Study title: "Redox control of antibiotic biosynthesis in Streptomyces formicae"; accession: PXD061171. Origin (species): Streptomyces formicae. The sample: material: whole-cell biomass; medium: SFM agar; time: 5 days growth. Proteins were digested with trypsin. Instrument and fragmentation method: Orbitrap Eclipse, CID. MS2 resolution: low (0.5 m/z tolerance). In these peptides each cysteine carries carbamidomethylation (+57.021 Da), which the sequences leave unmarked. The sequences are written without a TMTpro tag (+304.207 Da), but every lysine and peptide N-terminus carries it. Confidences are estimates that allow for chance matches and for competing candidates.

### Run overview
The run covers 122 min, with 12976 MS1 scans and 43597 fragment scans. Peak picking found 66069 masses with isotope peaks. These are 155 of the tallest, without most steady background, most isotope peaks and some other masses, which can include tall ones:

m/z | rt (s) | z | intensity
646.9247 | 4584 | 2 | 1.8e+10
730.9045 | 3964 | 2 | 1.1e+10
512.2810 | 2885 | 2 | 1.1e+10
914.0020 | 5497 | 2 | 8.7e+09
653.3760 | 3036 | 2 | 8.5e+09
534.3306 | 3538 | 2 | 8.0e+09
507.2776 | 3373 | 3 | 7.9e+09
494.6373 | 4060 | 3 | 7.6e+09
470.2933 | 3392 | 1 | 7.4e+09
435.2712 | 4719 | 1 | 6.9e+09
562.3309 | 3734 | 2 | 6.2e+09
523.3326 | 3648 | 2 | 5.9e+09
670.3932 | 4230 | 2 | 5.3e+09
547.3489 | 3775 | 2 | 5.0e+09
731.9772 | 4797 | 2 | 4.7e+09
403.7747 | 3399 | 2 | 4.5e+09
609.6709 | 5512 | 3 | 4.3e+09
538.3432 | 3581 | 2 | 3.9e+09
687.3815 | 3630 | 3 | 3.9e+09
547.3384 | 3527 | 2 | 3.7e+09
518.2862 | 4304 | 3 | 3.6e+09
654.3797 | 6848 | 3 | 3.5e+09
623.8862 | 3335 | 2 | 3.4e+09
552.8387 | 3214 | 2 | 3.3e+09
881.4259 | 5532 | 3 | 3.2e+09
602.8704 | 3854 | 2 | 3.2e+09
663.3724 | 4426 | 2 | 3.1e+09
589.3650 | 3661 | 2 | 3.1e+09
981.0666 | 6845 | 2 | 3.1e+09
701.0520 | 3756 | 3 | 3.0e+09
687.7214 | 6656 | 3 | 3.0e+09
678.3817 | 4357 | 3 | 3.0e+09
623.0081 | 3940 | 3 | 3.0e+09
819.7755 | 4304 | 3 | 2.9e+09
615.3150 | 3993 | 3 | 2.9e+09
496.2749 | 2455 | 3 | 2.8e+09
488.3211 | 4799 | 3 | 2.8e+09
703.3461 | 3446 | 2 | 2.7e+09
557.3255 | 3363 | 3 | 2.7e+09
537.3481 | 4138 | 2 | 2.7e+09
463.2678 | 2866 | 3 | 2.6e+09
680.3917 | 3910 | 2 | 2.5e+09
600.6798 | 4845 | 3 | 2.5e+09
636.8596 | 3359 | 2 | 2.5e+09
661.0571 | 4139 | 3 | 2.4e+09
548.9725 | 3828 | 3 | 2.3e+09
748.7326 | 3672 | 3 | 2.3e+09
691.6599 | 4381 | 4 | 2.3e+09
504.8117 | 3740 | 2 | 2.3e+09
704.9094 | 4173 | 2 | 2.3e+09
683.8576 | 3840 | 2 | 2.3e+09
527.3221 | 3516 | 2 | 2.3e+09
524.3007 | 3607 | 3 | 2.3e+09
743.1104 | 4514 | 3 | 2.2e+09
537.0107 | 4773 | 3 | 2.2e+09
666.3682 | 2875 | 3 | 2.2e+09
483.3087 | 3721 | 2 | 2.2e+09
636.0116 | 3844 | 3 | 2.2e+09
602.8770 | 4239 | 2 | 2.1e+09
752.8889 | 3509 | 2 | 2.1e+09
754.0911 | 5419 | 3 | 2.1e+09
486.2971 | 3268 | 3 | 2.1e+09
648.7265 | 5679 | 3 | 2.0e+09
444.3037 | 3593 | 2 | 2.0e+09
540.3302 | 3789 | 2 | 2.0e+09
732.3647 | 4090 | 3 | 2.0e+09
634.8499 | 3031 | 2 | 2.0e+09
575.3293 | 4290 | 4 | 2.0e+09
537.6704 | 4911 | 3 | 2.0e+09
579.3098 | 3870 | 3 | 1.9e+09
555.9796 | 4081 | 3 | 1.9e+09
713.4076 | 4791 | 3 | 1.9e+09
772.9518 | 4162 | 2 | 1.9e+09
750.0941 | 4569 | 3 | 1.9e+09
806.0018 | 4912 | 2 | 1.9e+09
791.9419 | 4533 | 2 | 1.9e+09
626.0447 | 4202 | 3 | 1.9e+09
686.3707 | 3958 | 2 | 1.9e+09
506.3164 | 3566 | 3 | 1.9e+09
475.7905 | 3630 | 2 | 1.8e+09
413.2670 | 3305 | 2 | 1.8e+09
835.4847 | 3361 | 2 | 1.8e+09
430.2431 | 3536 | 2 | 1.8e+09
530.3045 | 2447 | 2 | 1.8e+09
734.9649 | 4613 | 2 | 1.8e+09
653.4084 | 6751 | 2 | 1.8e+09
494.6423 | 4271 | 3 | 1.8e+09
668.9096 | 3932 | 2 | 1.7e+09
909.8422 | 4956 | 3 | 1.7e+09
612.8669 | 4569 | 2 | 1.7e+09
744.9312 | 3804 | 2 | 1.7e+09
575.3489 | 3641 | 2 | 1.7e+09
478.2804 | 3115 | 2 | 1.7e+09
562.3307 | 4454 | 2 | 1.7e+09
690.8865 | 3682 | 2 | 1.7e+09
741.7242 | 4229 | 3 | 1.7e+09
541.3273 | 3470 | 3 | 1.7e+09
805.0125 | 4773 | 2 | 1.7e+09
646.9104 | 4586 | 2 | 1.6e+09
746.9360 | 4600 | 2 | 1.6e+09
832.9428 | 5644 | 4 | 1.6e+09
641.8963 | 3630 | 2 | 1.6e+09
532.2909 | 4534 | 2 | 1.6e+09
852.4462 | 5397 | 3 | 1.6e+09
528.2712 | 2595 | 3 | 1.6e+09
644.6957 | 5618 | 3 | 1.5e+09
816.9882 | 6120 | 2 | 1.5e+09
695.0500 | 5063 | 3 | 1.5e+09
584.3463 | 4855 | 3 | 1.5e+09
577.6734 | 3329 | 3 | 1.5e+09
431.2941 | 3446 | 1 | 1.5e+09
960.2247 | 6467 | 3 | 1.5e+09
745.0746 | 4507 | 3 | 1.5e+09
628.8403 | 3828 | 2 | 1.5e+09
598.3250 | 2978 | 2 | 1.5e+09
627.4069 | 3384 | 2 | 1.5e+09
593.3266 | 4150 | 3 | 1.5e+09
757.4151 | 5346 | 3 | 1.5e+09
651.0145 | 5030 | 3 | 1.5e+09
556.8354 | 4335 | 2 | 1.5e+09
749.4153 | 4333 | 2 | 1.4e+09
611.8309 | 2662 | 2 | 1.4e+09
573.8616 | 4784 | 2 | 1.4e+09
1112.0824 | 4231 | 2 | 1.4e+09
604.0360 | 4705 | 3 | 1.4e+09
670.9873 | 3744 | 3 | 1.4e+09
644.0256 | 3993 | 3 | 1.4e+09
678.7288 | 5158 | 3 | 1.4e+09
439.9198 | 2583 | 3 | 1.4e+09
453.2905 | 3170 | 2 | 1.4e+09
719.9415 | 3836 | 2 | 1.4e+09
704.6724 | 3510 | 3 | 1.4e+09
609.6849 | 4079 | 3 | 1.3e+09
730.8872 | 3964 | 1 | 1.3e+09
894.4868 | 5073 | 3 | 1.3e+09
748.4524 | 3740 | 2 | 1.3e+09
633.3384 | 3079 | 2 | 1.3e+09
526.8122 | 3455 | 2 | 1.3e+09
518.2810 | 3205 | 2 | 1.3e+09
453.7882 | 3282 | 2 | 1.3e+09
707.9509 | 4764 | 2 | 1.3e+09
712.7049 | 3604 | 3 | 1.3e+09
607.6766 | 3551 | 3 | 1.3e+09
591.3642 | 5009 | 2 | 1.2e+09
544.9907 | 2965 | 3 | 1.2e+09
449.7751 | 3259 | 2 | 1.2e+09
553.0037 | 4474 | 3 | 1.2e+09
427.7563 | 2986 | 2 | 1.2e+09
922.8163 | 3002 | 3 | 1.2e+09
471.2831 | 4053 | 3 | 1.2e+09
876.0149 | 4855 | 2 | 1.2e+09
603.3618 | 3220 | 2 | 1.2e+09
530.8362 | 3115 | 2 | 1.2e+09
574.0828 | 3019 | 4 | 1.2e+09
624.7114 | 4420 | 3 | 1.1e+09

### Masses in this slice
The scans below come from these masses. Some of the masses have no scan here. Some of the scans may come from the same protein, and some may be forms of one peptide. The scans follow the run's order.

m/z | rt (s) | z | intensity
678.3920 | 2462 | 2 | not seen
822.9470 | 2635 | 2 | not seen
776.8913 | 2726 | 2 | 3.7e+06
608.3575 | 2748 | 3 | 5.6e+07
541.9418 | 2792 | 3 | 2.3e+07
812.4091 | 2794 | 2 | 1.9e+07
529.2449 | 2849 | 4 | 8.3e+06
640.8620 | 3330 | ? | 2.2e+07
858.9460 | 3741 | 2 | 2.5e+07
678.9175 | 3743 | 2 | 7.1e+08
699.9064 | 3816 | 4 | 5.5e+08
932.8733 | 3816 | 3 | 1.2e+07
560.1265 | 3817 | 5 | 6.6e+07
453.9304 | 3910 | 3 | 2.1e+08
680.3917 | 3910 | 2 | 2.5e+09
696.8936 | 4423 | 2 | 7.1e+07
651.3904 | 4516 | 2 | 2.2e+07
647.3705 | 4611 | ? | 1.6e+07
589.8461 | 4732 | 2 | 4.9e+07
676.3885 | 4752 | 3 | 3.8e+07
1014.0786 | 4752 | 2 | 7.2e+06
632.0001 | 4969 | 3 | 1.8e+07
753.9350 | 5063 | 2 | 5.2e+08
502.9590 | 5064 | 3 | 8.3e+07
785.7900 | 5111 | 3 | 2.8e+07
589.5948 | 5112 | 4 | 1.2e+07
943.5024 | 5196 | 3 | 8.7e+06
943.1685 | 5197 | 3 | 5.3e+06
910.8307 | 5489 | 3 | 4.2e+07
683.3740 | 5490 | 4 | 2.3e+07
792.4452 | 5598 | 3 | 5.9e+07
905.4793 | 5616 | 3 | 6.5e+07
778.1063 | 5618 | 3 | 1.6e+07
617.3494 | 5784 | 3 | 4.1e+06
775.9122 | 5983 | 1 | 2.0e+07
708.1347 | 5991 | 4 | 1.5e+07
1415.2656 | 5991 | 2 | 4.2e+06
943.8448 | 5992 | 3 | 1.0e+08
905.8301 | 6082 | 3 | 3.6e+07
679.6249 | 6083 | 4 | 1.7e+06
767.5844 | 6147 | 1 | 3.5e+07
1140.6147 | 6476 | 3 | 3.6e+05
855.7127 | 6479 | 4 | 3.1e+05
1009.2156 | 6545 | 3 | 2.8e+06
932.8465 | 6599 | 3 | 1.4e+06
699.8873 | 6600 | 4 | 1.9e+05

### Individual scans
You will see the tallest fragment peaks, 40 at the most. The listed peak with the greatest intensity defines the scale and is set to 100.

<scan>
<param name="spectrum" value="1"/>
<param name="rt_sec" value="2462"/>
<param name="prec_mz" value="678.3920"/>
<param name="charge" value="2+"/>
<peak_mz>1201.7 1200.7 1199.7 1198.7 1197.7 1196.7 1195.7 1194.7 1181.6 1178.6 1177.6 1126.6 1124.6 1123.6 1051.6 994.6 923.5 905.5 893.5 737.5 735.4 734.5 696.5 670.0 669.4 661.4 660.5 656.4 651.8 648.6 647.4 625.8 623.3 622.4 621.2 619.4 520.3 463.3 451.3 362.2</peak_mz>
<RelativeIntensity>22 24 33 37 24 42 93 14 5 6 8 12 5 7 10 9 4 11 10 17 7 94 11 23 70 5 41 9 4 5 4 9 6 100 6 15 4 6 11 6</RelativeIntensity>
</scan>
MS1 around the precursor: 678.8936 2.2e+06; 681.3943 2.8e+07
Marked peaks: 451.3: y1 +K | 622.4: y3 +GN | 737.5: y4 +D | 893.5: y6 +GV | 994.6: y7 +T | 362.2: b1 +G | 463.3: b2 +T | 520.3: b3 +G | 619.4: b4 +V | 734.5: b5 +D | 905.5: b7 +GN | 669.4: precursor-H2O^2 | 623.3: y3+i | 735.4: b5+i
Suggested sequence: GTGVDGNK - 99%

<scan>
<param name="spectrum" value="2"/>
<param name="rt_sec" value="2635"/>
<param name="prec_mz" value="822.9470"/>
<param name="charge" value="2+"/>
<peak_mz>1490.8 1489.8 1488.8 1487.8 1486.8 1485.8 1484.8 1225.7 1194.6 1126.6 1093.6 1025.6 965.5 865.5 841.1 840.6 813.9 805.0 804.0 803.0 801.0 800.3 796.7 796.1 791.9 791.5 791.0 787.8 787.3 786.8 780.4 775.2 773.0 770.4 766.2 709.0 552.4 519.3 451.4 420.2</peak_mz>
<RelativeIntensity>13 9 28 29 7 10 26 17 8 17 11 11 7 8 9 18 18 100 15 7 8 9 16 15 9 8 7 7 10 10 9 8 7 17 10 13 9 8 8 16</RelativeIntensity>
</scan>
Marked peaks: 451.4: y1 +K | 552.4: y2 +T | 865.5: y6 | 1025.6: y7 +C | 1126.6: y8 +T | 1225.7: y9 +V | 420.2: b1 +D | 519.3: b2 +V | 780.4: b4 +TC | 965.5: b7 +GGA | 1093.6: b8 +Q | 1194.6: b9 +T | 791.5: y5-NH3 | 813.9: precursor-H2O^2
Suggested sequence: DVTCGGAQTK - 99%

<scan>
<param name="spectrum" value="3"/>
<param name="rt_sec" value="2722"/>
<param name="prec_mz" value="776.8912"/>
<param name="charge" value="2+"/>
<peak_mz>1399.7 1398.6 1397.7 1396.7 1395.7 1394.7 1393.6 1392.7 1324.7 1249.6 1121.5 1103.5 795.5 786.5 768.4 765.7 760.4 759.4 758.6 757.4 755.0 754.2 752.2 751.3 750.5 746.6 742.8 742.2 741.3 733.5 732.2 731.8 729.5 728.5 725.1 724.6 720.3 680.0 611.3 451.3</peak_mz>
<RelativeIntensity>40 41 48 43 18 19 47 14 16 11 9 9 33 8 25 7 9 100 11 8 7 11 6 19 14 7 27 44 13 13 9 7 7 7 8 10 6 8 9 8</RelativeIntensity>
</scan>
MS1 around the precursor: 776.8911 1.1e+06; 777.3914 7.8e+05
Marked peaks: 451.3: y1 +K | 611.3: y2 +C | 757.4: y3-NH3 | 1103.5: y6-NH3 | 751.3: a5
Suggested sequence: GACGEYCK - 30%

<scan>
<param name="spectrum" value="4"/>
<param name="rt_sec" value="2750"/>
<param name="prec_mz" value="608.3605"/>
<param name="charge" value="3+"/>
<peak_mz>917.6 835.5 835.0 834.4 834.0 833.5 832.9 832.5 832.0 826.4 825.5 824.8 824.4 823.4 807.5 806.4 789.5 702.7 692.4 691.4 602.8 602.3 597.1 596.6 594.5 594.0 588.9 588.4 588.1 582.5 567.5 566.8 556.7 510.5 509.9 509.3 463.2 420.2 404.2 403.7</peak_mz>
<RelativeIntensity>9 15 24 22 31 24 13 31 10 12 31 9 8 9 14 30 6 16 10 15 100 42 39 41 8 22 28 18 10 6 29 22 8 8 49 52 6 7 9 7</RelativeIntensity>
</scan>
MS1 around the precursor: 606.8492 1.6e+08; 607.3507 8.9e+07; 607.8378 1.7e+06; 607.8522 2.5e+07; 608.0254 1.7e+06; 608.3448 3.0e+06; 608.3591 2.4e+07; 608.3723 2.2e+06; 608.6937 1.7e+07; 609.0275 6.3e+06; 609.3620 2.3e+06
Marked peaks: none made
Suggested sequence: no confident match

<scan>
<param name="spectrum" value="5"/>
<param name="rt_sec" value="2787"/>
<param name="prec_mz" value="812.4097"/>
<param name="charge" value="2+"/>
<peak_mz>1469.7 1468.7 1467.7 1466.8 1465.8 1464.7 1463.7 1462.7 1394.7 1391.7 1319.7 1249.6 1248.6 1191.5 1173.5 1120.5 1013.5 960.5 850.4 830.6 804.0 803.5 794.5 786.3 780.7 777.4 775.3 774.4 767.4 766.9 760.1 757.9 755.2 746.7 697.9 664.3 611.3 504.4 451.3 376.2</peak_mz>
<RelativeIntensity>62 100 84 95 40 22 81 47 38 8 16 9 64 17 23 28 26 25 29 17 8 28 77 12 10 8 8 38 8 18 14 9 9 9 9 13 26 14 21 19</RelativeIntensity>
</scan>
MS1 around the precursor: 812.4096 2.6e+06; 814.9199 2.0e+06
Marked peaks: 451.3: y1 +K | 611.3: y2 +C | 774.4: y3 +Y | 960.5: y5 +GE | 1120.5: y6 +C | 1191.5: y7 +A | 1248.6: y8 +G | 376.2: b1 +A | 504.4: b3 +GA | 664.3: b4 +C | 850.4: b6 +GE | 1013.5: b7 +Y | 1173.5: b8 +C | 803.5: precursor-H2O^2 | 775.3: y3+i | 1249.6: y8+i
Suggested sequence: AGACGEYCK - 99%

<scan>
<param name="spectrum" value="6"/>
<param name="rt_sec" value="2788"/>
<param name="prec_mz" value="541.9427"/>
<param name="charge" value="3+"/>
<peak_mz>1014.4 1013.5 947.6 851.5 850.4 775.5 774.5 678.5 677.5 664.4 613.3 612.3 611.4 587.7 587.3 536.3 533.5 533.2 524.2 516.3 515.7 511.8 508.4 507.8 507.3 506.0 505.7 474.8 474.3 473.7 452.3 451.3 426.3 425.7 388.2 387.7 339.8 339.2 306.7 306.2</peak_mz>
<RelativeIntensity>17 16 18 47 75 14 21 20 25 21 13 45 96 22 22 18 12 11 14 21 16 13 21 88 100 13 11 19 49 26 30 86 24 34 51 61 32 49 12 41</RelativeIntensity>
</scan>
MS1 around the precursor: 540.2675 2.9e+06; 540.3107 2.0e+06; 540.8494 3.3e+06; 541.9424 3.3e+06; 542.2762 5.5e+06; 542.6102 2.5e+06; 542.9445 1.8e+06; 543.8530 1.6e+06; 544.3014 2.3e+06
The same neutral mass as scan 5, at another charge and at about the same time. The peaks in common include scan 5's b4, b6, b7, y1, y2 and y3.
Marked peaks: 451.3: y1 +K | 611.4: y2 +C | 306.2: y2^2 | 774.5: y3 +Y | 387.7: y3^2 | 664.4: b4 | 850.4: b6 +GE | 425.7: b6^2 | 1013.5: b7 +Y | 507.3: b7^2 | 587.3: b8^2 +C | 536.3: precursor-H2O^3 | 612.3: y2+i | 851.5: b6+i
Suggested sequence: AGACGEYCK - 99%

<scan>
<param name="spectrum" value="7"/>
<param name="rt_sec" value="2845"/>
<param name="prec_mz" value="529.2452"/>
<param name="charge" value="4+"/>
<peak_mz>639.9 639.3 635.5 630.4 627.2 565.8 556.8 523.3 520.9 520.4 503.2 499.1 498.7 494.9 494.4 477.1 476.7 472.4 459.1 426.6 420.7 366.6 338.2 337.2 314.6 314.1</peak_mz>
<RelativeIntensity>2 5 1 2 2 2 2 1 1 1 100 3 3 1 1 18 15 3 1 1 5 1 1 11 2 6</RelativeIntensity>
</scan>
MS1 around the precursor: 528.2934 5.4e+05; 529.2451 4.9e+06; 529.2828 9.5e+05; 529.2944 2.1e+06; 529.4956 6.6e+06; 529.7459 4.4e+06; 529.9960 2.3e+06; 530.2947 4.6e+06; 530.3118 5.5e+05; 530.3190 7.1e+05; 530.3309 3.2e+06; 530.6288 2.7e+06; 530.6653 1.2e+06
Marked peaks: none made
Suggested sequence: none found

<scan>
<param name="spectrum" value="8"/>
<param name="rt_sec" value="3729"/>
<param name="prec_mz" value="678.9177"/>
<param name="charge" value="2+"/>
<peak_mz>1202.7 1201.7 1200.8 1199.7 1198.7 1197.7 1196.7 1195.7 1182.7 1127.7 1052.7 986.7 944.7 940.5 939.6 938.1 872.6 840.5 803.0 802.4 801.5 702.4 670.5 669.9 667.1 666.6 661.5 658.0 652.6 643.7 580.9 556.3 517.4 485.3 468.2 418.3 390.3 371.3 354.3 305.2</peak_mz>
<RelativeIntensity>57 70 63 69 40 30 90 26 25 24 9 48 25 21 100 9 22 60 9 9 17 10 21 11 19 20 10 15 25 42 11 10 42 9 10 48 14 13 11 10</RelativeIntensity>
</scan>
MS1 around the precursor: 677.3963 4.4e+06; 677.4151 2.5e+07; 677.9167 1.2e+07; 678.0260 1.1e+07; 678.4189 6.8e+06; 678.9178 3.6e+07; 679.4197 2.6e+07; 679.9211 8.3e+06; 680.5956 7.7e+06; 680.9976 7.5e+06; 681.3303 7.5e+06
Marked peaks: 371.3: y3 +PVR | 485.3: y4 +N | 556.3: y5 +A | 840.5: y8 +GQV | 939.6: y9 +V | 418.3: b1 +L | 517.4: b2 +V | 702.4: b4 +GQ | 801.5: b5 +V | 872.6: b6 +A | 986.7: b7 +N | 1182.7: b9 +PV | 354.3: y3-NH3 | 468.2: y4-NH3 | 390.3: a1 | 669.9: precursor-H2O^2 | 802.4: b5+i | 940.5: y9+i
Suggested sequence: LVGQVANPVR - 99%

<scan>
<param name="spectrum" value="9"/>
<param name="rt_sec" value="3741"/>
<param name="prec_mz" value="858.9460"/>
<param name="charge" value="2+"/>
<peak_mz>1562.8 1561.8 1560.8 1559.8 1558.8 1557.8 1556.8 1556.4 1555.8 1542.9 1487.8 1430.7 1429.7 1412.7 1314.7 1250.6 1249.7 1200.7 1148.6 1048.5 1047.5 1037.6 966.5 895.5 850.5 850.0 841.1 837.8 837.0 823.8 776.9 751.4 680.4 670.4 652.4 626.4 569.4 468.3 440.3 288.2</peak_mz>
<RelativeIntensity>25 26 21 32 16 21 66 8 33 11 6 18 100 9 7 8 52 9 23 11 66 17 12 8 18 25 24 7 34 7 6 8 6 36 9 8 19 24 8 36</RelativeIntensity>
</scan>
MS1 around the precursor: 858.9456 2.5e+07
Marked peaks: 288.2: y2 +LR | 680.4: y5 +YND | 751.4: y6 +A | 1047.5: y9 +PQA | 1148.6: y10 +T | 1249.7: y11 +T | 468.3: b1 +Y | 569.4: b2 +T | 670.4: b3 +T | 895.5: b5 +PQ | 966.5: b6 +A | 1037.6: b7 +A | 1200.7: b8 +Y | 1314.7: b9 +N | 1429.7: b10 +D | 1542.9: b11 +L | 652.4: b3-H2O | 1412.7: b10-NH3 | 440.3: a1 | 850.0: precursor-H2O^2 | 1048.5: y9+i | 1250.6: y11+i | 1430.7: b10+i
Suggested sequence: YTTPQAAYNDLR - 99%

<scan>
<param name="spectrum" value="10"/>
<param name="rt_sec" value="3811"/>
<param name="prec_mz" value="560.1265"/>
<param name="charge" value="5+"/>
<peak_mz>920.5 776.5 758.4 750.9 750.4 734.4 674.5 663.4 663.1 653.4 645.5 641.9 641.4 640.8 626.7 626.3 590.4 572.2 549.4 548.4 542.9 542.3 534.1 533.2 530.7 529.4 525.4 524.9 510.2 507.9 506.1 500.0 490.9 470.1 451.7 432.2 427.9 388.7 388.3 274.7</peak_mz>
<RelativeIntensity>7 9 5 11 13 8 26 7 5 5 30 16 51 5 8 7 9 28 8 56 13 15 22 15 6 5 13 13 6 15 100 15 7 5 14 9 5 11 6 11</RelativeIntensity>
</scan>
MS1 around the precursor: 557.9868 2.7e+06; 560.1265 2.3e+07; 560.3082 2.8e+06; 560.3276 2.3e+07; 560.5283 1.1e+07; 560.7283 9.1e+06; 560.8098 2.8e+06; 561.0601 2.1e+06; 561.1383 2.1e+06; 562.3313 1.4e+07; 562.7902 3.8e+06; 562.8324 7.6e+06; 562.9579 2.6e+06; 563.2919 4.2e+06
Marked peaks: 548.4: y2 +PK | 274.7: y2^2 | 490.9: y3^2 +K | 641.4: y6^2 +GED | 626.7: y8^3 +YK | 645.5: y9^3 +G | 674.5: y10^3 +S | 590.4: b3 +VDA | 776.5: b4 +W | 920.5: b6 +SG | 542.3: b7^2 +Y | 750.9: b12^3 | 549.4: y2+i
Suggested sequence: VDAWSGYKGEDKPK - 99%

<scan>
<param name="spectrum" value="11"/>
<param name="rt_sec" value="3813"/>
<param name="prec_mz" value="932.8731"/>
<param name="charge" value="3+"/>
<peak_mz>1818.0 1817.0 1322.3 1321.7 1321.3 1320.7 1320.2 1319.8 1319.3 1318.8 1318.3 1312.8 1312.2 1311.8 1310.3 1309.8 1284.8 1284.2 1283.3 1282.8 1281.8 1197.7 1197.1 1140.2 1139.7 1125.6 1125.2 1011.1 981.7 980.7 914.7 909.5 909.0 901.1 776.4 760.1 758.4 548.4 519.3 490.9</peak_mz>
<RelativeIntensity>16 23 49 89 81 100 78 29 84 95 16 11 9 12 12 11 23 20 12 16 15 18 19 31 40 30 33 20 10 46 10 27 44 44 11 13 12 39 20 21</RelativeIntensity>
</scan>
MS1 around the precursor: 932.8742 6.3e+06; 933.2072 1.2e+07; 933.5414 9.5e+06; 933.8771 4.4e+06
Same neutral mass as scan 10, in a different charge state and at about the same time. Shared peaks include scan 10's b4, y2 and y3^2.
Marked peaks: 548.4: y2 +PK | 980.7: y3 +K | 490.9: y3^2 | 1281.8: y6 +GED | 1011.1: y10^2 | 1139.7: y12^2 +AW | 760.1: y12^3 | 1197.1: y13^2 +D | 519.3: b2 +VD | 776.4: b4 +AW | 1817.0: b11 | 909.0: b11^2 | 1125.2: b12^2 +K | 758.4: b8^2 or b4-H2O | 981.7: y3+i | 1818.0: b11+i
Suggested sequence: VDAWSGYKGEDKPK - 90%

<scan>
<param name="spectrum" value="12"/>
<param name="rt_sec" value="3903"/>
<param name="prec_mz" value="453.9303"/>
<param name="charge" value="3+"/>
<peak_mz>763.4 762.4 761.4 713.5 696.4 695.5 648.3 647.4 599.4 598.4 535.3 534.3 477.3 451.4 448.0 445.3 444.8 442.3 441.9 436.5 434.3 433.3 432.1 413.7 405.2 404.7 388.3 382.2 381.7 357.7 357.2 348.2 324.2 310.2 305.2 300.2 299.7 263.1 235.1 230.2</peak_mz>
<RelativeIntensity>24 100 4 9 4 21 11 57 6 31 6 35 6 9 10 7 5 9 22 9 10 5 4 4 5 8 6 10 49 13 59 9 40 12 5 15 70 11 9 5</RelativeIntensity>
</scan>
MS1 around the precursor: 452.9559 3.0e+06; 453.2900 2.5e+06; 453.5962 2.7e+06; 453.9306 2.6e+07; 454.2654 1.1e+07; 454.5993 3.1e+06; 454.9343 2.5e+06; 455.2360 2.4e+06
Marked peaks: 451.4: y1 +K | 598.4: y2 +F | 299.7: y2^2 | 713.5: y3 +D | 357.2: y3^2 | 413.7: y4^2 +I | 442.3: y5^2 +G | 477.3: b2 +N(deam)G | 534.3: b3 +G | 647.4: b4 +I | 324.2: b4^2 | 762.4: b5 +D | 381.7: b5^2 | 434.3: y1-NH3 | 695.5: y3-H2O | 404.7: y4-H2O^2 | 448.0: precursor-H2O^3 | 535.3: b3+i | 599.4: y2+i | 648.3: b4+i | 763.4: b5+i
Suggested sequence: N(deam)GGIDFK - 98%

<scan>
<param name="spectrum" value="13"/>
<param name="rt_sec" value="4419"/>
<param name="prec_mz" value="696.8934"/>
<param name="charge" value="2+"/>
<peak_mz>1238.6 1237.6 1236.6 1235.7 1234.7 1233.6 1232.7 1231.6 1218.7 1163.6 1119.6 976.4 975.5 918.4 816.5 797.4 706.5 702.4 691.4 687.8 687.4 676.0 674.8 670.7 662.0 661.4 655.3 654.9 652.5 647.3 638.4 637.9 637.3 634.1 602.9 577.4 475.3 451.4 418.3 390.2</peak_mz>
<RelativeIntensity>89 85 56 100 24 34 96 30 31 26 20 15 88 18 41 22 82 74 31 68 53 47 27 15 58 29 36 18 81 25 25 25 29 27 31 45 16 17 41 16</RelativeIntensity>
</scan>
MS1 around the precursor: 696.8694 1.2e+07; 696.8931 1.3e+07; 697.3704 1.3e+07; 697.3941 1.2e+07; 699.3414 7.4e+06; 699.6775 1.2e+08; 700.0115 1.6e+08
Marked peaks: 577.4: y5 | 706.5: y6 +E | 918.4: y8 +PD | 975.5: y9 +G | 418.3: b1 +L | 475.3: b2 +G | 687.4: b4 +PD | 816.5: b5 +E | 1119.6: b8 +FGV | 1218.7: b9 +V | 390.2: a1 | 687.8: precursor-H2O^2 | 976.4: y9+i
Suggested sequence: LGPDEFGVVR - 99%

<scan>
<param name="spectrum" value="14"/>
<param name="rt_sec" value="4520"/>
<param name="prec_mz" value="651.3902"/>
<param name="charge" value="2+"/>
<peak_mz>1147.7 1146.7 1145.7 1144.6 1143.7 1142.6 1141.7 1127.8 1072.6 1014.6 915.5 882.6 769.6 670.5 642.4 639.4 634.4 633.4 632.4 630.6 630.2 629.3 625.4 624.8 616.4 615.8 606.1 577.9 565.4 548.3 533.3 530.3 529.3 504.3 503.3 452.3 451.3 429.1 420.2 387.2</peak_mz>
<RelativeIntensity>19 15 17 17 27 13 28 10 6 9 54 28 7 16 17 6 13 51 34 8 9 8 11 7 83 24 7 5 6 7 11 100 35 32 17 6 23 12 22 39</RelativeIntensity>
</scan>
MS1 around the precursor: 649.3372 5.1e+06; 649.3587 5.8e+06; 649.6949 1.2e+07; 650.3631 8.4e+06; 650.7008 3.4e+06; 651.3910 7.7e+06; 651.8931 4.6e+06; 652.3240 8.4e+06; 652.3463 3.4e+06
Marked peaks: 387.2: y3 +VLR | 670.5: y6 +PAD | 769.6: y7 +V | 882.6: y8 +I | 420.2: b1 +D | 533.3: b2 +I | 632.4: b3 +V | 915.5: b6 +PAD | 1014.6: b7 +V | 1127.8: b8 +L | 642.4: precursor-H2O^2
Suggested sequence: DIVPADVLR - 99%

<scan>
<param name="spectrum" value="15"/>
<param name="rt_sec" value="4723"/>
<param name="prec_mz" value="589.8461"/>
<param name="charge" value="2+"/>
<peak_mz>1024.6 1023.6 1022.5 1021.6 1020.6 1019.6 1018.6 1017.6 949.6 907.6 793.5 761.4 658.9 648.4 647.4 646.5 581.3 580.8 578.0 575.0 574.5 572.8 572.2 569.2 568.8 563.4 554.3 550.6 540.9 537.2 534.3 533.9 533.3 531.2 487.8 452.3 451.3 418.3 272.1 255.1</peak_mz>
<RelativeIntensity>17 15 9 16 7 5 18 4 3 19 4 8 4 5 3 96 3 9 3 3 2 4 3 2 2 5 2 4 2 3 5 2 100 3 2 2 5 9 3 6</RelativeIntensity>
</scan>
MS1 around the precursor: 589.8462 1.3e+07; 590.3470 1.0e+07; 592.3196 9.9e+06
Marked peaks: 272.1: y2 +PR | 533.3: y4 +FN | 648.4: y5 +D | 761.4: y6 +L | 418.3: b1 +L | 646.5: b3 +LD | 793.5: b4 +F | 907.6: b5 +N | 255.1: y2-NH3 | 580.8: precursor-H2O^2 | 647.4: b3+i
Suggested sequence: LLDFNPR - 80% / LIDFNPR - 15%

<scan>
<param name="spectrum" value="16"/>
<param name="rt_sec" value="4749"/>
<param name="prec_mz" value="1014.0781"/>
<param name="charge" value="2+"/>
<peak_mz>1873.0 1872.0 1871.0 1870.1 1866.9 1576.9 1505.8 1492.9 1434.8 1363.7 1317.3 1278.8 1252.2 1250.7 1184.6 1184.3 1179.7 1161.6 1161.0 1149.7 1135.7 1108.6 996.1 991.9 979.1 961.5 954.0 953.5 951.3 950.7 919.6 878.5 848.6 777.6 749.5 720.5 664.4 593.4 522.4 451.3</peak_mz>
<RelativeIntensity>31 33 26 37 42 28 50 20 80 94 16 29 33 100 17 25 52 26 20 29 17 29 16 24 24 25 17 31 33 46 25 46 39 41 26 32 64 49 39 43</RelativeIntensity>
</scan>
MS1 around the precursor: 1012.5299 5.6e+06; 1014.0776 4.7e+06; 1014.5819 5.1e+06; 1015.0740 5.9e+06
Marked peaks: 451.3: y1 +K | 522.4: y2 +A | 593.4: y3 +A | 664.4: y4 +A | 777.6: y5 +L | 848.6: y6 +A | 919.6: y7 +A | 1149.7: y9 +ET | 1278.8: y10 +E | 1492.9: y12 +TL | 749.5: b4 | 878.5: b5 +E | 1108.6: b7 +ET | 1179.7: b8 +A | 1250.7: b9 +A | 1363.7: b10 +L | 1434.8: b11 +A | 1505.8: b12 +A | 1576.9: b13 +A | 1161.6: b8-H2O
Suggested sequence: TETLEETAALAAAK - 99%

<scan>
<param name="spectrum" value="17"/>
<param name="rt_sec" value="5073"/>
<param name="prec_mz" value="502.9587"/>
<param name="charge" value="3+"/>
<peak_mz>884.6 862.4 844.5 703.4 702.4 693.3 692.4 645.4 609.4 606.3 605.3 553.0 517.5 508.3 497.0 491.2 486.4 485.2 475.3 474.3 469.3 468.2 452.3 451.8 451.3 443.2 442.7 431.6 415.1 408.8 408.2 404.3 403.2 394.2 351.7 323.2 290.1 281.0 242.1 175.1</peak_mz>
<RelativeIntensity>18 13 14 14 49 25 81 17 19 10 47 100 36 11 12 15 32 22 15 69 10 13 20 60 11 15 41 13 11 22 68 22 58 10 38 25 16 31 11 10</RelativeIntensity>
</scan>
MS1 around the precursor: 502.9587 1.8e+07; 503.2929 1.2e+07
Marked peaks: 175.1: y1 +R | 290.1: y2 +D | 403.2: y3 +I | 474.3: y4 +A | 605.3: y5 +M | 692.4: y6 +S | 862.4: y8 +GL | 645.4: b3 +VIQ | 702.4: b4 +G | 408.2: b5^2 +L | 451.8: b6^2 +S | 553.0: b8^2 +MA | 609.4: b9^2 +I | 394.2: y7-H2O^2 | 884.6: b6-H2O | 442.7: b6-H2O^2 | 517.5: b7^2 or b2 | 497.0: precursor-H2O^3 | 475.3: y4+i | 606.3: y5+i | 693.3: y6+i | 703.4: b4+i
Suggested sequence: VIQGLSMAIDR - 99%

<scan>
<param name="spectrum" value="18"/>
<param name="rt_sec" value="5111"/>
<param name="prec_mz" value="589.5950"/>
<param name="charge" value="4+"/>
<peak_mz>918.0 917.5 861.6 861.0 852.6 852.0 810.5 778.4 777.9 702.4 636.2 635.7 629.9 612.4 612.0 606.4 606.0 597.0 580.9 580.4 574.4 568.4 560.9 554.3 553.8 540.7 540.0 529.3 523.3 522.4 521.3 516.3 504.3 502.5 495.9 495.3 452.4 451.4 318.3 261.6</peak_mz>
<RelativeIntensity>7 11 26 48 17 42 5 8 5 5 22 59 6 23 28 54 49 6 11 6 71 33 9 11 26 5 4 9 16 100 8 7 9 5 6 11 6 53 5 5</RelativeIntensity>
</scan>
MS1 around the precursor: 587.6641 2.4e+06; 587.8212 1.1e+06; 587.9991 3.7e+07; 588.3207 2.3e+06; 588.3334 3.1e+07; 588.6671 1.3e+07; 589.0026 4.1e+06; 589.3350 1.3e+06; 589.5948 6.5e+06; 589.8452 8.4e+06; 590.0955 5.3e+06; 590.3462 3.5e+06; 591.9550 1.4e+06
Marked peaks: 451.4: y1 +K | 522.4: y2 +A | 261.6: y2^2 | 635.7: y3 +I | 318.3: y3^2 | 702.4: b4 | 560.9: b8^2 | 810.5: b12^2 | 861.0: b13^2 +T | 917.5: b14^2 +I | 852.0: b13-H2O^2 | 504.3: y6^2 or y2-H2O | 452.4: y1+i | 523.3: y2+i
Suggested sequence: VIQGLSM(ox)AIDRDTIAK - 90%

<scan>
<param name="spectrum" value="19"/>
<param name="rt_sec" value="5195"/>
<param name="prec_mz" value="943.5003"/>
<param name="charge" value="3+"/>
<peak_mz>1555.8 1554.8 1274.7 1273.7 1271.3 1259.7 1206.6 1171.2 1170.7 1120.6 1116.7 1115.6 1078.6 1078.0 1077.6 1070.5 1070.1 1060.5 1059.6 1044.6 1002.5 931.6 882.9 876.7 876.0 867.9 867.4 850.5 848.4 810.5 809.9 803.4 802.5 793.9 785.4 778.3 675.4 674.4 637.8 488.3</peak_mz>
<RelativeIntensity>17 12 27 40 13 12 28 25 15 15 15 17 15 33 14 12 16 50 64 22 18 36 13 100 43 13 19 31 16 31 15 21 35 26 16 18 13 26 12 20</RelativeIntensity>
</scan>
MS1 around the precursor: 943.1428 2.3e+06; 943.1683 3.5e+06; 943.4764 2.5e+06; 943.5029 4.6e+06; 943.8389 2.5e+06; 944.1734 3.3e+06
Marked peaks: 488.3: y4 | 674.4: y5 +W | 802.5: y7 +GA | 931.6: y8 +E | 1002.5: y9 +A | 1059.6: y10 +G | 1259.7: y12 +TV | 1554.8: y15 +PVV | 778.3: y15^2 | 1070.1: y22^2 | 1044.6: b9 | 1115.6: b10 +A | 1273.7: b12 +GT | 1078.0: b22^2 | 1170.7: b23^2 +W | 876.0: b17-H2O^2 | 785.4: y7-NH3 or b15^2 | 675.4: y5+i | 803.4: y7+i | 1060.5: y10+i | 1116.7: b10+i | 1274.7: b12+i
Suggested sequence: AAADGTGPVAGTPVVTVGAEGAWAELR selected as M+1 - 90%

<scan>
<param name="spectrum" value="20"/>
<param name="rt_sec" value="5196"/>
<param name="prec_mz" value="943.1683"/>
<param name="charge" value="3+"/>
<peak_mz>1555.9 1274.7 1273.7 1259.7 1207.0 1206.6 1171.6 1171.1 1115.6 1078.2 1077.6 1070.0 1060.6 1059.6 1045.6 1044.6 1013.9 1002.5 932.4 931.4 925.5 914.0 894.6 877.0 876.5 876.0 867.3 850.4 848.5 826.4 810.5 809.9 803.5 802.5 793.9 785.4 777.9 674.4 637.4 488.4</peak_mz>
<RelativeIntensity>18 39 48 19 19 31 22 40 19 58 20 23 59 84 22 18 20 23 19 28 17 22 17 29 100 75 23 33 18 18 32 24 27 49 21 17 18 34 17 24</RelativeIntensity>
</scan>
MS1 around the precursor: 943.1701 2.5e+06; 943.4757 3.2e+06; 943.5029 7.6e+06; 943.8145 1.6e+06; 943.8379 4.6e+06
Marked peaks: 488.4: y4 | 674.4: y5 +W | 802.5: y7 +GA | 931.4: y8 +E | 1002.5: y9 +A | 1059.6: y10 +G | 1259.7: y12 +TV | 777.9: y15^2 +PVV | 1070.0: y22^2 | 848.5: b7 | 1044.6: b9 +PV | 1115.6: b10 +A | 1273.7: b12 +GT | 637.4: b12^2 | 914.0: b18^2 | 1013.9: b20^2 +AE | 1077.6: b22^2 +GA | 1171.1: b23^2 +W | 1206.6: b24^2 +A | 826.4: b16-H2O^2 | 876.0: b17-H2O^2 | 785.4: y7-NH3 or b15^2 | 803.5: y7+i | 932.4: y8+i | 1060.6: y10+i | 1274.7: b12+i
Suggested sequence: AAADGTGPVAGTPVVTVGAEGAWAELR - 90%

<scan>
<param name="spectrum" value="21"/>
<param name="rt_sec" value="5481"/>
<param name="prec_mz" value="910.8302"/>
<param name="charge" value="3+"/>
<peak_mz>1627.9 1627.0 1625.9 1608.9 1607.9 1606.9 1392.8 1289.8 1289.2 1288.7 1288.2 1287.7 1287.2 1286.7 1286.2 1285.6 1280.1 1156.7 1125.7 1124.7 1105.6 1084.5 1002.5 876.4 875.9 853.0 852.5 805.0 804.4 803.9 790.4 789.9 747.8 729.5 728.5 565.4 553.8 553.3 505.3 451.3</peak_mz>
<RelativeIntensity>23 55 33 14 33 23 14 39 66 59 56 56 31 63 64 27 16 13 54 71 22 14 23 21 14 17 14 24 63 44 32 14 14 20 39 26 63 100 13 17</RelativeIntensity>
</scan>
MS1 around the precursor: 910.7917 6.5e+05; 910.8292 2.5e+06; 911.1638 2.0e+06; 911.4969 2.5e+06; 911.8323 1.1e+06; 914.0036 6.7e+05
Marked peaks: 451.3: y1 +K | 565.4: y2 +N | 728.5: y3 +Y | 1124.7: y6 +PLW | 1625.9: y11 | 505.3: b2 +AE | 1105.6: b7 | 553.3: b7^2 | 747.8: b11^2 | 1606.9: b12 +I | 803.9: b12^2 | 852.5: b13^2 +P | 1002.5: b15^2 +LW | 729.5: y3+i | 1125.7: y6+i
Suggested sequence: AEESLRDSFPGIPLWYNK - 90%

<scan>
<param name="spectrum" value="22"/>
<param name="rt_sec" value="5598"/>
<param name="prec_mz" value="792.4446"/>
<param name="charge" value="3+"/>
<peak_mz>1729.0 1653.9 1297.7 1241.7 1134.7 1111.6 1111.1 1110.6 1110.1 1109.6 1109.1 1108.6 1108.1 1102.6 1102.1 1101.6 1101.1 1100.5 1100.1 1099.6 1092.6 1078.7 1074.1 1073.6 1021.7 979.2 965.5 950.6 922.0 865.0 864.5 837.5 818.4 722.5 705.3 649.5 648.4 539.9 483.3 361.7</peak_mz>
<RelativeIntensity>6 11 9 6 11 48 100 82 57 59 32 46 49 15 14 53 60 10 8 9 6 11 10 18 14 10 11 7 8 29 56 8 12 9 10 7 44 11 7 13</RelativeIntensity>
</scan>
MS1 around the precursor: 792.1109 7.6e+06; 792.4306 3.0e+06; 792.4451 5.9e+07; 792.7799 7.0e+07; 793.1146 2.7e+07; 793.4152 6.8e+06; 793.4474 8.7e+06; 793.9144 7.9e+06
Marked peaks: 722.5: y3 +KDR | 361.7: y3^2 | 837.5: y4 +D | 950.6: y5 +L | 1021.7: y6 +A | 1134.7: y7 +L | 1297.7: y8 +Y | 864.5: y12^2 | 922.0: y13^2 +N(deam) | 979.2: y14^2 +N | 648.4: b3 +NNN(deam) | 705.3: b4 +G | 818.4: b5 +L | 965.5: b6 +F | 483.3: b6^2 | 1078.7: b7 +L | 539.9: b7^2 | 1241.7: b8 +Y | 1653.9: b12 | 1101.1: b14^2 +KD
Suggested sequence: NNN(deam)GLFLYLALDKDR - 95%

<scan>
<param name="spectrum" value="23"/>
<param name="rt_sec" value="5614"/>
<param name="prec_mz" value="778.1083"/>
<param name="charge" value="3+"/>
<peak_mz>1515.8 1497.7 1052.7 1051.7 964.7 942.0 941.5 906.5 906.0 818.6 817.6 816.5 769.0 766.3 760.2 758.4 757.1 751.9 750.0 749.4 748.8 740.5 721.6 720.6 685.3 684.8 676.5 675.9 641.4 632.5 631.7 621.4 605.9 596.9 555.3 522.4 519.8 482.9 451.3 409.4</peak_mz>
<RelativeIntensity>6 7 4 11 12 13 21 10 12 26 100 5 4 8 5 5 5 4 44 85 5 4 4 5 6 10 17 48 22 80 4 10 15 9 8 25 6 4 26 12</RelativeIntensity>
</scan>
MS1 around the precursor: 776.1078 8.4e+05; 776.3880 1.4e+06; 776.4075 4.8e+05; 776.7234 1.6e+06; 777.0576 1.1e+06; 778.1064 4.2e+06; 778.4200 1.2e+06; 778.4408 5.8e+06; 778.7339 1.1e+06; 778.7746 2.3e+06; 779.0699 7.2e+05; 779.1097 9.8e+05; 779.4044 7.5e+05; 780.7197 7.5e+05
Marked peaks: 451.3: y1 +K | 522.4: y2 +A | 621.4: y3 +V | 720.6: y4 +V | 817.6: y5 +P | 409.4: y5^2 | 964.7: y6 +F | 482.9: y6^2 | 1051.7: y7 +S | 757.1: y12^2 | 519.8: b7^2 | 555.3: b8^2 +A | 605.9: b9^2 +T | 641.4: b10^2 +A | 684.8: b11^2 +S | 1515.8: b12 +F | 758.4: b12^2 | 906.0: b15^2 +PVV | 941.5: b16^2 +A | 596.9: b9-H2O^2 | 632.5: b10-H2O^2 | 675.9: b11-H2O^2 | 1497.7: b12-H2O | 749.4: b12-H2O^2 | 818.6: y5+i | 1052.7: y7+i
Suggested sequence: SDIAEFAATASFPVVAK - 99%

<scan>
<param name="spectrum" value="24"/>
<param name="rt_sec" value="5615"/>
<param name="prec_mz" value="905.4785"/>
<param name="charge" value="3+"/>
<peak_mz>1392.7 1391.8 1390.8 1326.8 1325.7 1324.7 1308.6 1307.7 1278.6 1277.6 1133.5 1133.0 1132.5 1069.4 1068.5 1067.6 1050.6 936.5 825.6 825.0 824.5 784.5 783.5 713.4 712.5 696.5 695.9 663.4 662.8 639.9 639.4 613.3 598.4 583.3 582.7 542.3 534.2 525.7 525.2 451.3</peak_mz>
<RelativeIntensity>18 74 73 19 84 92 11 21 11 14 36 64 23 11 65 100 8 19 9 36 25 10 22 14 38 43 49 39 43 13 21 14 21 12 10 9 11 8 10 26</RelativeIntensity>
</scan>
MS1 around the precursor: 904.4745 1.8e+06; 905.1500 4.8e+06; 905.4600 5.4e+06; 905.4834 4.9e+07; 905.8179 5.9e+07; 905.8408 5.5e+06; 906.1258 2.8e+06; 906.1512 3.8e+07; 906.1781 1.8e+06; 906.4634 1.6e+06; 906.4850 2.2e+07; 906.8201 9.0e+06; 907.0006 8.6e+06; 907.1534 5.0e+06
Marked peaks: 451.3: y1 +K | 598.4: y2 +F | 712.5: y3 +N | 783.5: y4 +A | 1324.7: y9 | 662.8: y9^2 | 824.5: y12^2 +PLI | 936.5: b6 | 1067.6: b7 +M | 534.2: b7^2 | 1277.6: b9 +PL | 639.4: b9^2 | 1390.8: b10 +I | 695.9: b10^2 | 1133.0: b18^2 | 1307.7: y9-NH3 | 713.4: y3+i | 784.5: y4+i | 1068.5: b7+i | 1278.6: b9+i | 1308.6: y9-NH3+i | 1325.7: y9+i | 1391.8: b10+i
Suggested sequence: SDNVDTMPLIPDSELANFK - 90%

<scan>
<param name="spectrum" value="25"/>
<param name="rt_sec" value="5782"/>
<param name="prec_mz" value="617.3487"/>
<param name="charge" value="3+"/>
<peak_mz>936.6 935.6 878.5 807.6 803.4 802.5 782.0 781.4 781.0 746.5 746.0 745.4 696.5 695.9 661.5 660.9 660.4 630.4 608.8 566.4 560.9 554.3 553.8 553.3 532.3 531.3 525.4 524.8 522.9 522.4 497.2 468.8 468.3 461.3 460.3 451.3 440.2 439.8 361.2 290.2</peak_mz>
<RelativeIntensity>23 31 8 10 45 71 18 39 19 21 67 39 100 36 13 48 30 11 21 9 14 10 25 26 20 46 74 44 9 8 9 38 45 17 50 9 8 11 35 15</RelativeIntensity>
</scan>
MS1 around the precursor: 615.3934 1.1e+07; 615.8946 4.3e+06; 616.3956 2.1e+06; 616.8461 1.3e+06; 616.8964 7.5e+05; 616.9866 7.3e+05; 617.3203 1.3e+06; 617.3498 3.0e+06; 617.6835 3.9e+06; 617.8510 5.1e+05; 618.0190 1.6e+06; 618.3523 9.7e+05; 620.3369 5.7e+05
Marked peaks: 290.2: y2 +DR | 361.2: y3 +A | 460.3: y4 +V | 531.3: y5 +A | 630.4: y6 +V | 745.4: y7 +D | 802.5: y8 +G | 522.4: y11^2 +AGI | 807.6: b4 | 878.5: b5 +A | 439.8: b5^2 | 935.6: b6 +G | 524.8: b7^2 +I | 553.3: b8^2 +G | 695.9: b11^2 +DVA | 781.4: b13^2 +VA | 660.4: b10^2 or b3-H2O | 461.3: y4+i | 532.3: y5+i | 803.4: y8+i | 936.6: b6+i
Suggested sequence: FLLEAGIGDVAVADR - 50% / FLLEAGLGDVAVADR - 50%

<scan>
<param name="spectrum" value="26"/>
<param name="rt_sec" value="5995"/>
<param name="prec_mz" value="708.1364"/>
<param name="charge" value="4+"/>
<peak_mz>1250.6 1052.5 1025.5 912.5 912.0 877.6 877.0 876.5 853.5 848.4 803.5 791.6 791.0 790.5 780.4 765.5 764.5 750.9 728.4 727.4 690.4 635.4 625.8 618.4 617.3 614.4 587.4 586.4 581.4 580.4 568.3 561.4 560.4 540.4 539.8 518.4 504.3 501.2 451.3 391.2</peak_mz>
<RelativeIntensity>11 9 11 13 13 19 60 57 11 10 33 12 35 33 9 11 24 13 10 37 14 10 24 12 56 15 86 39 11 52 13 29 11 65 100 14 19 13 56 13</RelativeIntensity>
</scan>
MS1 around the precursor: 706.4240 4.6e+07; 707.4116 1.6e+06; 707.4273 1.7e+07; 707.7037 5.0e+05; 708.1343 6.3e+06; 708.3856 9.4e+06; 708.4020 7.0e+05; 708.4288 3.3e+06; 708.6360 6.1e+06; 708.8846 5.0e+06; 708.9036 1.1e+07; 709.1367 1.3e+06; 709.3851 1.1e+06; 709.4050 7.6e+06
Marked peaks: 451.3: y1 +K | 580.4: y2 +E | 727.4: y3 +F | 790.5: y11^2 | 848.4: y12^2 +D | 876.5: y13^2 +G | 912.5: y14^2 +A | 518.4: b2 +NV | 617.3: b3 +V | 764.5: b4 +F | 504.3: b6^2 +DQ | 539.8: b7^2 +A | 568.3: b8^2 +G | 1250.6: b9 +D | 780.4: b12^2 +PVL | 1052.5: b17^2 | 581.4: y2+i | 618.4: b3+i | 728.4: y3+i | 765.5: b4+i
Suggested sequence: NVVFDQAGDPVLSDIEVFEK - 99%

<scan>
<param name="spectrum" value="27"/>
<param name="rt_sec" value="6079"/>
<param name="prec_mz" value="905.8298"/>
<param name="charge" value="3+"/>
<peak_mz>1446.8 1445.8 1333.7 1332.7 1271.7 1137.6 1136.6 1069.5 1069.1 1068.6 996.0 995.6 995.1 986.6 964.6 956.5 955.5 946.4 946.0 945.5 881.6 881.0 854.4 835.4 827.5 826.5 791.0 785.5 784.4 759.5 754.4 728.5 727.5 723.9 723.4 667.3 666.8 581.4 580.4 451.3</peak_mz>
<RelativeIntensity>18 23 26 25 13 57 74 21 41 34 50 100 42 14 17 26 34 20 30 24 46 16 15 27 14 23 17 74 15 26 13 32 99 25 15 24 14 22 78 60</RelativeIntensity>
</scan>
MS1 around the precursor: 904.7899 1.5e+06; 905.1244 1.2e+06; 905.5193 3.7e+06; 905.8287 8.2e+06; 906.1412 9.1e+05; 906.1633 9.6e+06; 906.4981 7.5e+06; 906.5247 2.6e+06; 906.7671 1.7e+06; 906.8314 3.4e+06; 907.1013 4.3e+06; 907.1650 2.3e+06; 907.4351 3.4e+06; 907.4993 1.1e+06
Relative to scan 26, the neutral mass is about 114.05 Da lighter. Shared peaks include that scan's y1, y2 and y3. Shifted by that mass, divided by the ion's charge: that scan's b9 to 1136.6 (b8 here), b12^2 to 723.9 (b11^2 here), b17^2 to 995.1 (b16^2 here).
Marked peaks: 451.3: y1 +K | 580.4: y2 +E | 727.5: y3 +F | 826.5: y4 +V | 955.5: y5 +E | 964.6: b6 | 1136.6: b8 +GD | 1332.7: b10 +PV | 667.3: b10^2 | 1445.8: b11 +L | 723.9: b11^2 | 881.0: b14^2 +SDI | 946.0: b15^2 +E | 995.1: b16^2 +V | 1069.1: b17^2 +F | 581.4: y2+i | 728.5: y3+i | 827.5: y4+i | 956.5: y5+i | 1137.6: b8+i | 1333.7: b10+i | 1446.8: b11+i
Suggested sequence: VVFDQAGDPVLSDIEVFEK - 99%

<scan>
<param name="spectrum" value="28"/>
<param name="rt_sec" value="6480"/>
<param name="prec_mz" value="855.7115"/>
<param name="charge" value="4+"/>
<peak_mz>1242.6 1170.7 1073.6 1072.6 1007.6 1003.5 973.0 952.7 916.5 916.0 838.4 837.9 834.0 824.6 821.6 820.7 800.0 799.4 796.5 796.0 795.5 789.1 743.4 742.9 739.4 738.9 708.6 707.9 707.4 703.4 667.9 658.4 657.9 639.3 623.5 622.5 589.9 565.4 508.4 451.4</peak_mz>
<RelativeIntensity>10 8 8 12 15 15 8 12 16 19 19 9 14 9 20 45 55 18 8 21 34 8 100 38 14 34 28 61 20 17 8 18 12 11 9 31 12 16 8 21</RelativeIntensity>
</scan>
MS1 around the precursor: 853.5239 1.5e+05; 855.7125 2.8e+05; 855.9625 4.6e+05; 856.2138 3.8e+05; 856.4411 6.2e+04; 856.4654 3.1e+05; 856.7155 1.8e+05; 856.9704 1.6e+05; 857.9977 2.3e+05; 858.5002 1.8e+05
Marked peaks: 451.4: y1 +K | 508.4: y2 +G | 565.4: y3 +G | 622.5: y4 +G | 916.0: y16^2 | 973.0: y17^2 +L | 1072.6: y20^2 +GAA | 707.4: b4 | 795.5: b14^2 | 623.5: y4+i
Suggested sequence: EATTSIDGVVGAALVDYTSGMALGTIGGGK - 90%

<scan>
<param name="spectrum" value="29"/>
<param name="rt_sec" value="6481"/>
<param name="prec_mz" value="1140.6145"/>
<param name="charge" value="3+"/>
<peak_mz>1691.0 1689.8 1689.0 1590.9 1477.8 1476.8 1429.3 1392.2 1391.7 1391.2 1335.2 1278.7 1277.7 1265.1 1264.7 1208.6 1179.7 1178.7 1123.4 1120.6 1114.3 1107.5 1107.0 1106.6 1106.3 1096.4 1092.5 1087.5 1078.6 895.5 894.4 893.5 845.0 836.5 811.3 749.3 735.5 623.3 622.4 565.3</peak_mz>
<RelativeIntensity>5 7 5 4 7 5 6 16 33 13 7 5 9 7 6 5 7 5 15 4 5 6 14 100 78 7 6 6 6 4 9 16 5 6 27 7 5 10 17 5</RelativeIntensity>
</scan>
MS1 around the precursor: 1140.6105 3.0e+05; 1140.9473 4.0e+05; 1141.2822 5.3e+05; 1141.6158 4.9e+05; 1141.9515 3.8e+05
Marked peaks: 565.3: y3 +GGK | 622.4: y4 +G | 735.5: y5 +I | 836.5: y6 +T | 893.5: y7 +G | 1208.6: y10 +MAL | 1178.7: b9 | 1277.7: b10 +V | 1476.8: b13 +GAA | 1689.0: b15 +LV | 845.0: b15^2 | 1106.6: b20^2 | 1391.2: b26-H2O^2 or b26-NH3^2 | 894.4: y7+i | 1278.7: b10+i
Suggested sequence: EATTSIDGVVGAALVDYTSGMALGTIGGGK - 90%

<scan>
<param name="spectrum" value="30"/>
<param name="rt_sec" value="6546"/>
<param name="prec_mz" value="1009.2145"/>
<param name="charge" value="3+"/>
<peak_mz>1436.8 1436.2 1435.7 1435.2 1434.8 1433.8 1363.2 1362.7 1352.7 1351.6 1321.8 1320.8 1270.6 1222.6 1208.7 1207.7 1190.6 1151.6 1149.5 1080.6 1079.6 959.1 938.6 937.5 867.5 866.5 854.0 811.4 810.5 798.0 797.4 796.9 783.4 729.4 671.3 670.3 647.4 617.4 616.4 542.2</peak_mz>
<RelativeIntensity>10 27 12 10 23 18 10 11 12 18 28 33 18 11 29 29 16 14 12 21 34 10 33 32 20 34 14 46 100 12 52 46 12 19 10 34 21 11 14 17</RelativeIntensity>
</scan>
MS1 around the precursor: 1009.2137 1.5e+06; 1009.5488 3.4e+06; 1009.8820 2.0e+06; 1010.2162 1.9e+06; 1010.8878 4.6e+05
Marked peaks: 616.4: y6 | 729.4: y7 +L | 866.5: y8 +H | 937.5: y9 +A | 1079.6: y11 +AA | 1207.7: y12 +Q | 1320.8: y13 +L | 1433.8: y14 +L | 647.4: b4 | 810.5: b5 +Y | 1151.6: b8 +PED | 1222.6: b9 +A | 1351.6: b10 +E | 796.9: b12^2 +QL | 854.0: b13^2 +L | 1149.5: b19^2 | 1270.6: b21^2 +LE | 1362.7: b23^2 +LA | 1190.6: y12-NH3 or y22^2 | 811.4: b5+i | 867.5: y8+i | 1321.8: y13+i | 1352.7: b10+i
Suggested sequence: TAGLYPEDAEQLLLQAAAHLELAGAR - 99%

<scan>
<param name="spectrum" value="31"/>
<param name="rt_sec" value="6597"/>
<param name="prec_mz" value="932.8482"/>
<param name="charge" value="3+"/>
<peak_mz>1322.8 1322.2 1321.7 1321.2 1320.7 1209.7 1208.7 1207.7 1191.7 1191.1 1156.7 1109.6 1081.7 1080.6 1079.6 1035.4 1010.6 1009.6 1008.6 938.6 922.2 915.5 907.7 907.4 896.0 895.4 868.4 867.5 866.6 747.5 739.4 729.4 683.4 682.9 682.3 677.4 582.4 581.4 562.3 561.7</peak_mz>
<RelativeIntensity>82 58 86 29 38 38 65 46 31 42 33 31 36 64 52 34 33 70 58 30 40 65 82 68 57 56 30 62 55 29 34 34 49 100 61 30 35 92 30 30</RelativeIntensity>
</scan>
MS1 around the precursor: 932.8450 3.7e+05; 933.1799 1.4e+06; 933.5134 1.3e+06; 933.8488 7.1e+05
Compared with scan 30, the neutral mass is about 229.10 Da lighter. The peaks in common include that scan's y7, y8, y11, y12 and y13. Shifted by that mass: scan 30's b5 to 581.4 (b2 here).
Marked peaks: 729.4: y7 | 866.6: y8 +H | 1008.6: y10 +AA | 1079.6: y11 +A | 1207.7: y12 +Q | 1320.7: y13 +L | 581.4: b2 +LY | 582.4: b2+i
Suggested sequence: LYPEDAEQLLLQAAAHLELAGAR - 90%

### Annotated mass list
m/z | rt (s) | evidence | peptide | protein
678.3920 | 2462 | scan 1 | GTGVDGNK | Dipeptide-binding ABC transporter, periplasmic substrate-binding component (A0A291QEU3)
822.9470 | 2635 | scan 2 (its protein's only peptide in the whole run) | DVTCGGAQTK | Putative secreted hydrolase (A0A291Q0N3) (rests on one peptide)
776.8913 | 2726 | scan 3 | GACGEYCK (only a guess) | Dipeptide-binding ABC transporter, periplasmic substrate-binding component (A0A291QEU3), if the peptide is right
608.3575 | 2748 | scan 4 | unlabelled | -
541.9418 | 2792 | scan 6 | AGACGEYCK | Dipeptide-binding ABC transporter, periplasmic substrate-binding component (A0A291QEU3)
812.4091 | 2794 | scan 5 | AGACGEYCK | Dipeptide-binding ABC transporter, periplasmic substrate-binding component (A0A291QEU3)
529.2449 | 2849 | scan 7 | unlabelled | -
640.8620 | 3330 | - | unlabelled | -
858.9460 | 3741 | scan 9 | YTTPQAAYNDLR | Dipeptide-binding ABC transporter, periplasmic substrate-binding component (A0A291QEU3)
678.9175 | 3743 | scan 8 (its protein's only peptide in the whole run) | LVGQVANPVR | [acyl-carrier-protein] S-malonyltransferase (A0ABY3WUC8) (rests on one peptide)
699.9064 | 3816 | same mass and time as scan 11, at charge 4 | VDAWSGYKGEDKPK | Dipeptide-binding ABC transporter, periplasmic substrate-binding component (A0A291QEU3)
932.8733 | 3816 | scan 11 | VDAWSGYKGEDKPK | Dipeptide-binding ABC transporter, periplasmic substrate-binding component (A0A291QEU3)
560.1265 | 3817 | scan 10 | VDAWSGYKGEDKPK | Dipeptide-binding ABC transporter, periplasmic substrate-binding component (A0A291QEU3)
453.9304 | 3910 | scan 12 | N(deam)GGIDFK | Dipeptide-binding ABC transporter, periplasmic substrate-binding component (A0A291QEU3)
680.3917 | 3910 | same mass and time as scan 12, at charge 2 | N(deam)GGIDFK | Dipeptide-binding ABC transporter, periplasmic substrate-binding component (A0A291QEU3)
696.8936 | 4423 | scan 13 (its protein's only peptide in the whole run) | LGPDEFGVVR | Mycothiol-dependent maleylpyruvate isomerase metal-binding domain-containing protein (A0A291QHU2) (rests on one peptide)
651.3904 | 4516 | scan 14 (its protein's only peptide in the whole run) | DIVPADVLR | asparagine synthase (glutamine-hydrolyzing) (A0A291QL59) (rests on one peptide)
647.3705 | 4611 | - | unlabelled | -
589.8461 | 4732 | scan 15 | LLDFNPR (I or L uncertain) | ATP-grasp domain-containing protein (A0A291QDG3)
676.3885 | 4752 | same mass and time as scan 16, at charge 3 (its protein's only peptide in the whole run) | TETLEETAALAAAK | Putative oxidoreductase (A0A291Q748) (rests on one peptide)
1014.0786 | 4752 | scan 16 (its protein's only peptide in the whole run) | TETLEETAALAAAK | Putative oxidoreductase (A0A291Q748) (rests on one peptide)
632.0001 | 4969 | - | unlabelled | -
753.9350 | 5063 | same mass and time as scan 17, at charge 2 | VIQGLSMAIDR | Dipeptide-binding ABC transporter, periplasmic substrate-binding component (A0A291QEU3)
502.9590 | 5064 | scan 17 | VIQGLSMAIDR | Dipeptide-binding ABC transporter, periplasmic substrate-binding component (A0A291QEU3)
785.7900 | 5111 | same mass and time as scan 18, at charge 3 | VIQGLSM(ox)AIDRDTIAK | Dipeptide-binding ABC transporter, periplasmic substrate-binding component (A0A291QEU3)
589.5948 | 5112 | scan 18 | VIQGLSM(ox)AIDRDTIAK | Dipeptide-binding ABC transporter, periplasmic substrate-binding component (A0A291QEU3)
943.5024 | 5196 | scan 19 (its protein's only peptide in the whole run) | AAADGTGPVAGTPVVTVGAEGAWAELR selected as M+1 | Alcohol dehydrogenase, zinc-binding (A0A291QAP5) (rests on one peptide)
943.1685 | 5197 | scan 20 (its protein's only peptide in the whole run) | AAADGTGPVAGTPVVTVGAEGAWAELR | Alcohol dehydrogenase, zinc-binding (A0A291QAP5) (rests on one peptide)
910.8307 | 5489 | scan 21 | AEESLRDSFPGIPLWYNK | Dipeptide-binding ABC transporter, periplasmic substrate-binding component (A0A291QEU3)
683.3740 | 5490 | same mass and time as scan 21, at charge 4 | AEESLRDSFPGIPLWYNK | Dipeptide-binding ABC transporter, periplasmic substrate-binding component (A0A291QEU3)
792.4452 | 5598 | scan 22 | NNN(deam)GLFLYLALDKDR | Uncharacterized protein (A0A291Q9I1)
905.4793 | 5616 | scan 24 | SDNVDTMPLIPDSELANFK | Dipeptide-binding ABC transporter, periplasmic substrate-binding component (A0A291QEU3)
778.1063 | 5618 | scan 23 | SDIAEFAATASFPVVAK | ATP-grasp domain-containing protein (A0A291QDG3)
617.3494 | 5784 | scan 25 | FLLEAGIGDVAVADR (I or L uncertain) | NAD-dependent malic enzyme (A0A291QFD9)
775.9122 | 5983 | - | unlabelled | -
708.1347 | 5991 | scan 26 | NVVFDQAGDPVLSDIEVFEK | Dipeptide-binding ABC transporter, periplasmic substrate-binding component (A0A291QEU3)
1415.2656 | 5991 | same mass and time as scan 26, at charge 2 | NVVFDQAGDPVLSDIEVFEK | Dipeptide-binding ABC transporter, periplasmic substrate-binding component (A0A291QEU3)
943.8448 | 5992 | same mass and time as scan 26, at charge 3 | NVVFDQAGDPVLSDIEVFEK | Dipeptide-binding ABC transporter, periplasmic substrate-binding component (A0A291QEU3)
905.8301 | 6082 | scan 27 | VVFDQAGDPVLSDIEVFEK | Dipeptide-binding ABC transporter, periplasmic substrate-binding component (A0A291QEU3)
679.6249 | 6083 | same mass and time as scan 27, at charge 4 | VVFDQAGDPVLSDIEVFEK | Dipeptide-binding ABC transporter, periplasmic substrate-binding component (A0A291QEU3)
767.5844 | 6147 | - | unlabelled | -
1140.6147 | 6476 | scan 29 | EATTSIDGVVGAALVDYTSGMALGTIGGGK | Uncharacterized protein (A0A291Q9I1)
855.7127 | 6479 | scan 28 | EATTSIDGVVGAALVDYTSGMALGTIGGGK | Uncharacterized protein (A0A291Q9I1)
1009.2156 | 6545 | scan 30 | TAGLYPEDAEQLLLQAAAHLELAGAR | Preprotein translocase subunit SecA (A0A291Q940)
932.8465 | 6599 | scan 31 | LYPEDAEQLLLQAAAHLELAGAR | Preprotein translocase subunit SecA (A0A291Q940)
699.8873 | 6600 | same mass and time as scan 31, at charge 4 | LYPEDAEQLLLQAAAHLELAGAR | Preprotein translocase subunit SecA (A0A291Q940)

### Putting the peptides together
- Scans 1, 5, 6, 9, 10, 11, 12, 17, 18, 21, 24, 26 and 27: 11 peptides of Dipeptide-binding ABC transporter, periplasmic substrate-binding component (KY5_5211, A0A291QEU3). These scans cover residues 230-250, 252-282, 316-331, 354-362, 456-463, 494-511 and 522-541 of its 541 residues. Scan 3 may belong here too.
- Scans 15 and 23: 2 peptides of ATP-grasp domain-containing protein (KY5_4723, A0A291QDG3). These scans cover residues 169-185 and 311-317 of its 430 residues.
- Scans 22, 28 and 29: 2 peptides of Uncharacterized protein (KY5_3264, A0A291Q9I1). These scans cover residues 10-39 and 91-105 of its 124 residues.
- Scans 30 and 31: 2 peptides of Preprotein translocase subunit SecA (KY5_3018, A0A291Q940). These scans cover residues 26-51 of its 350 residues.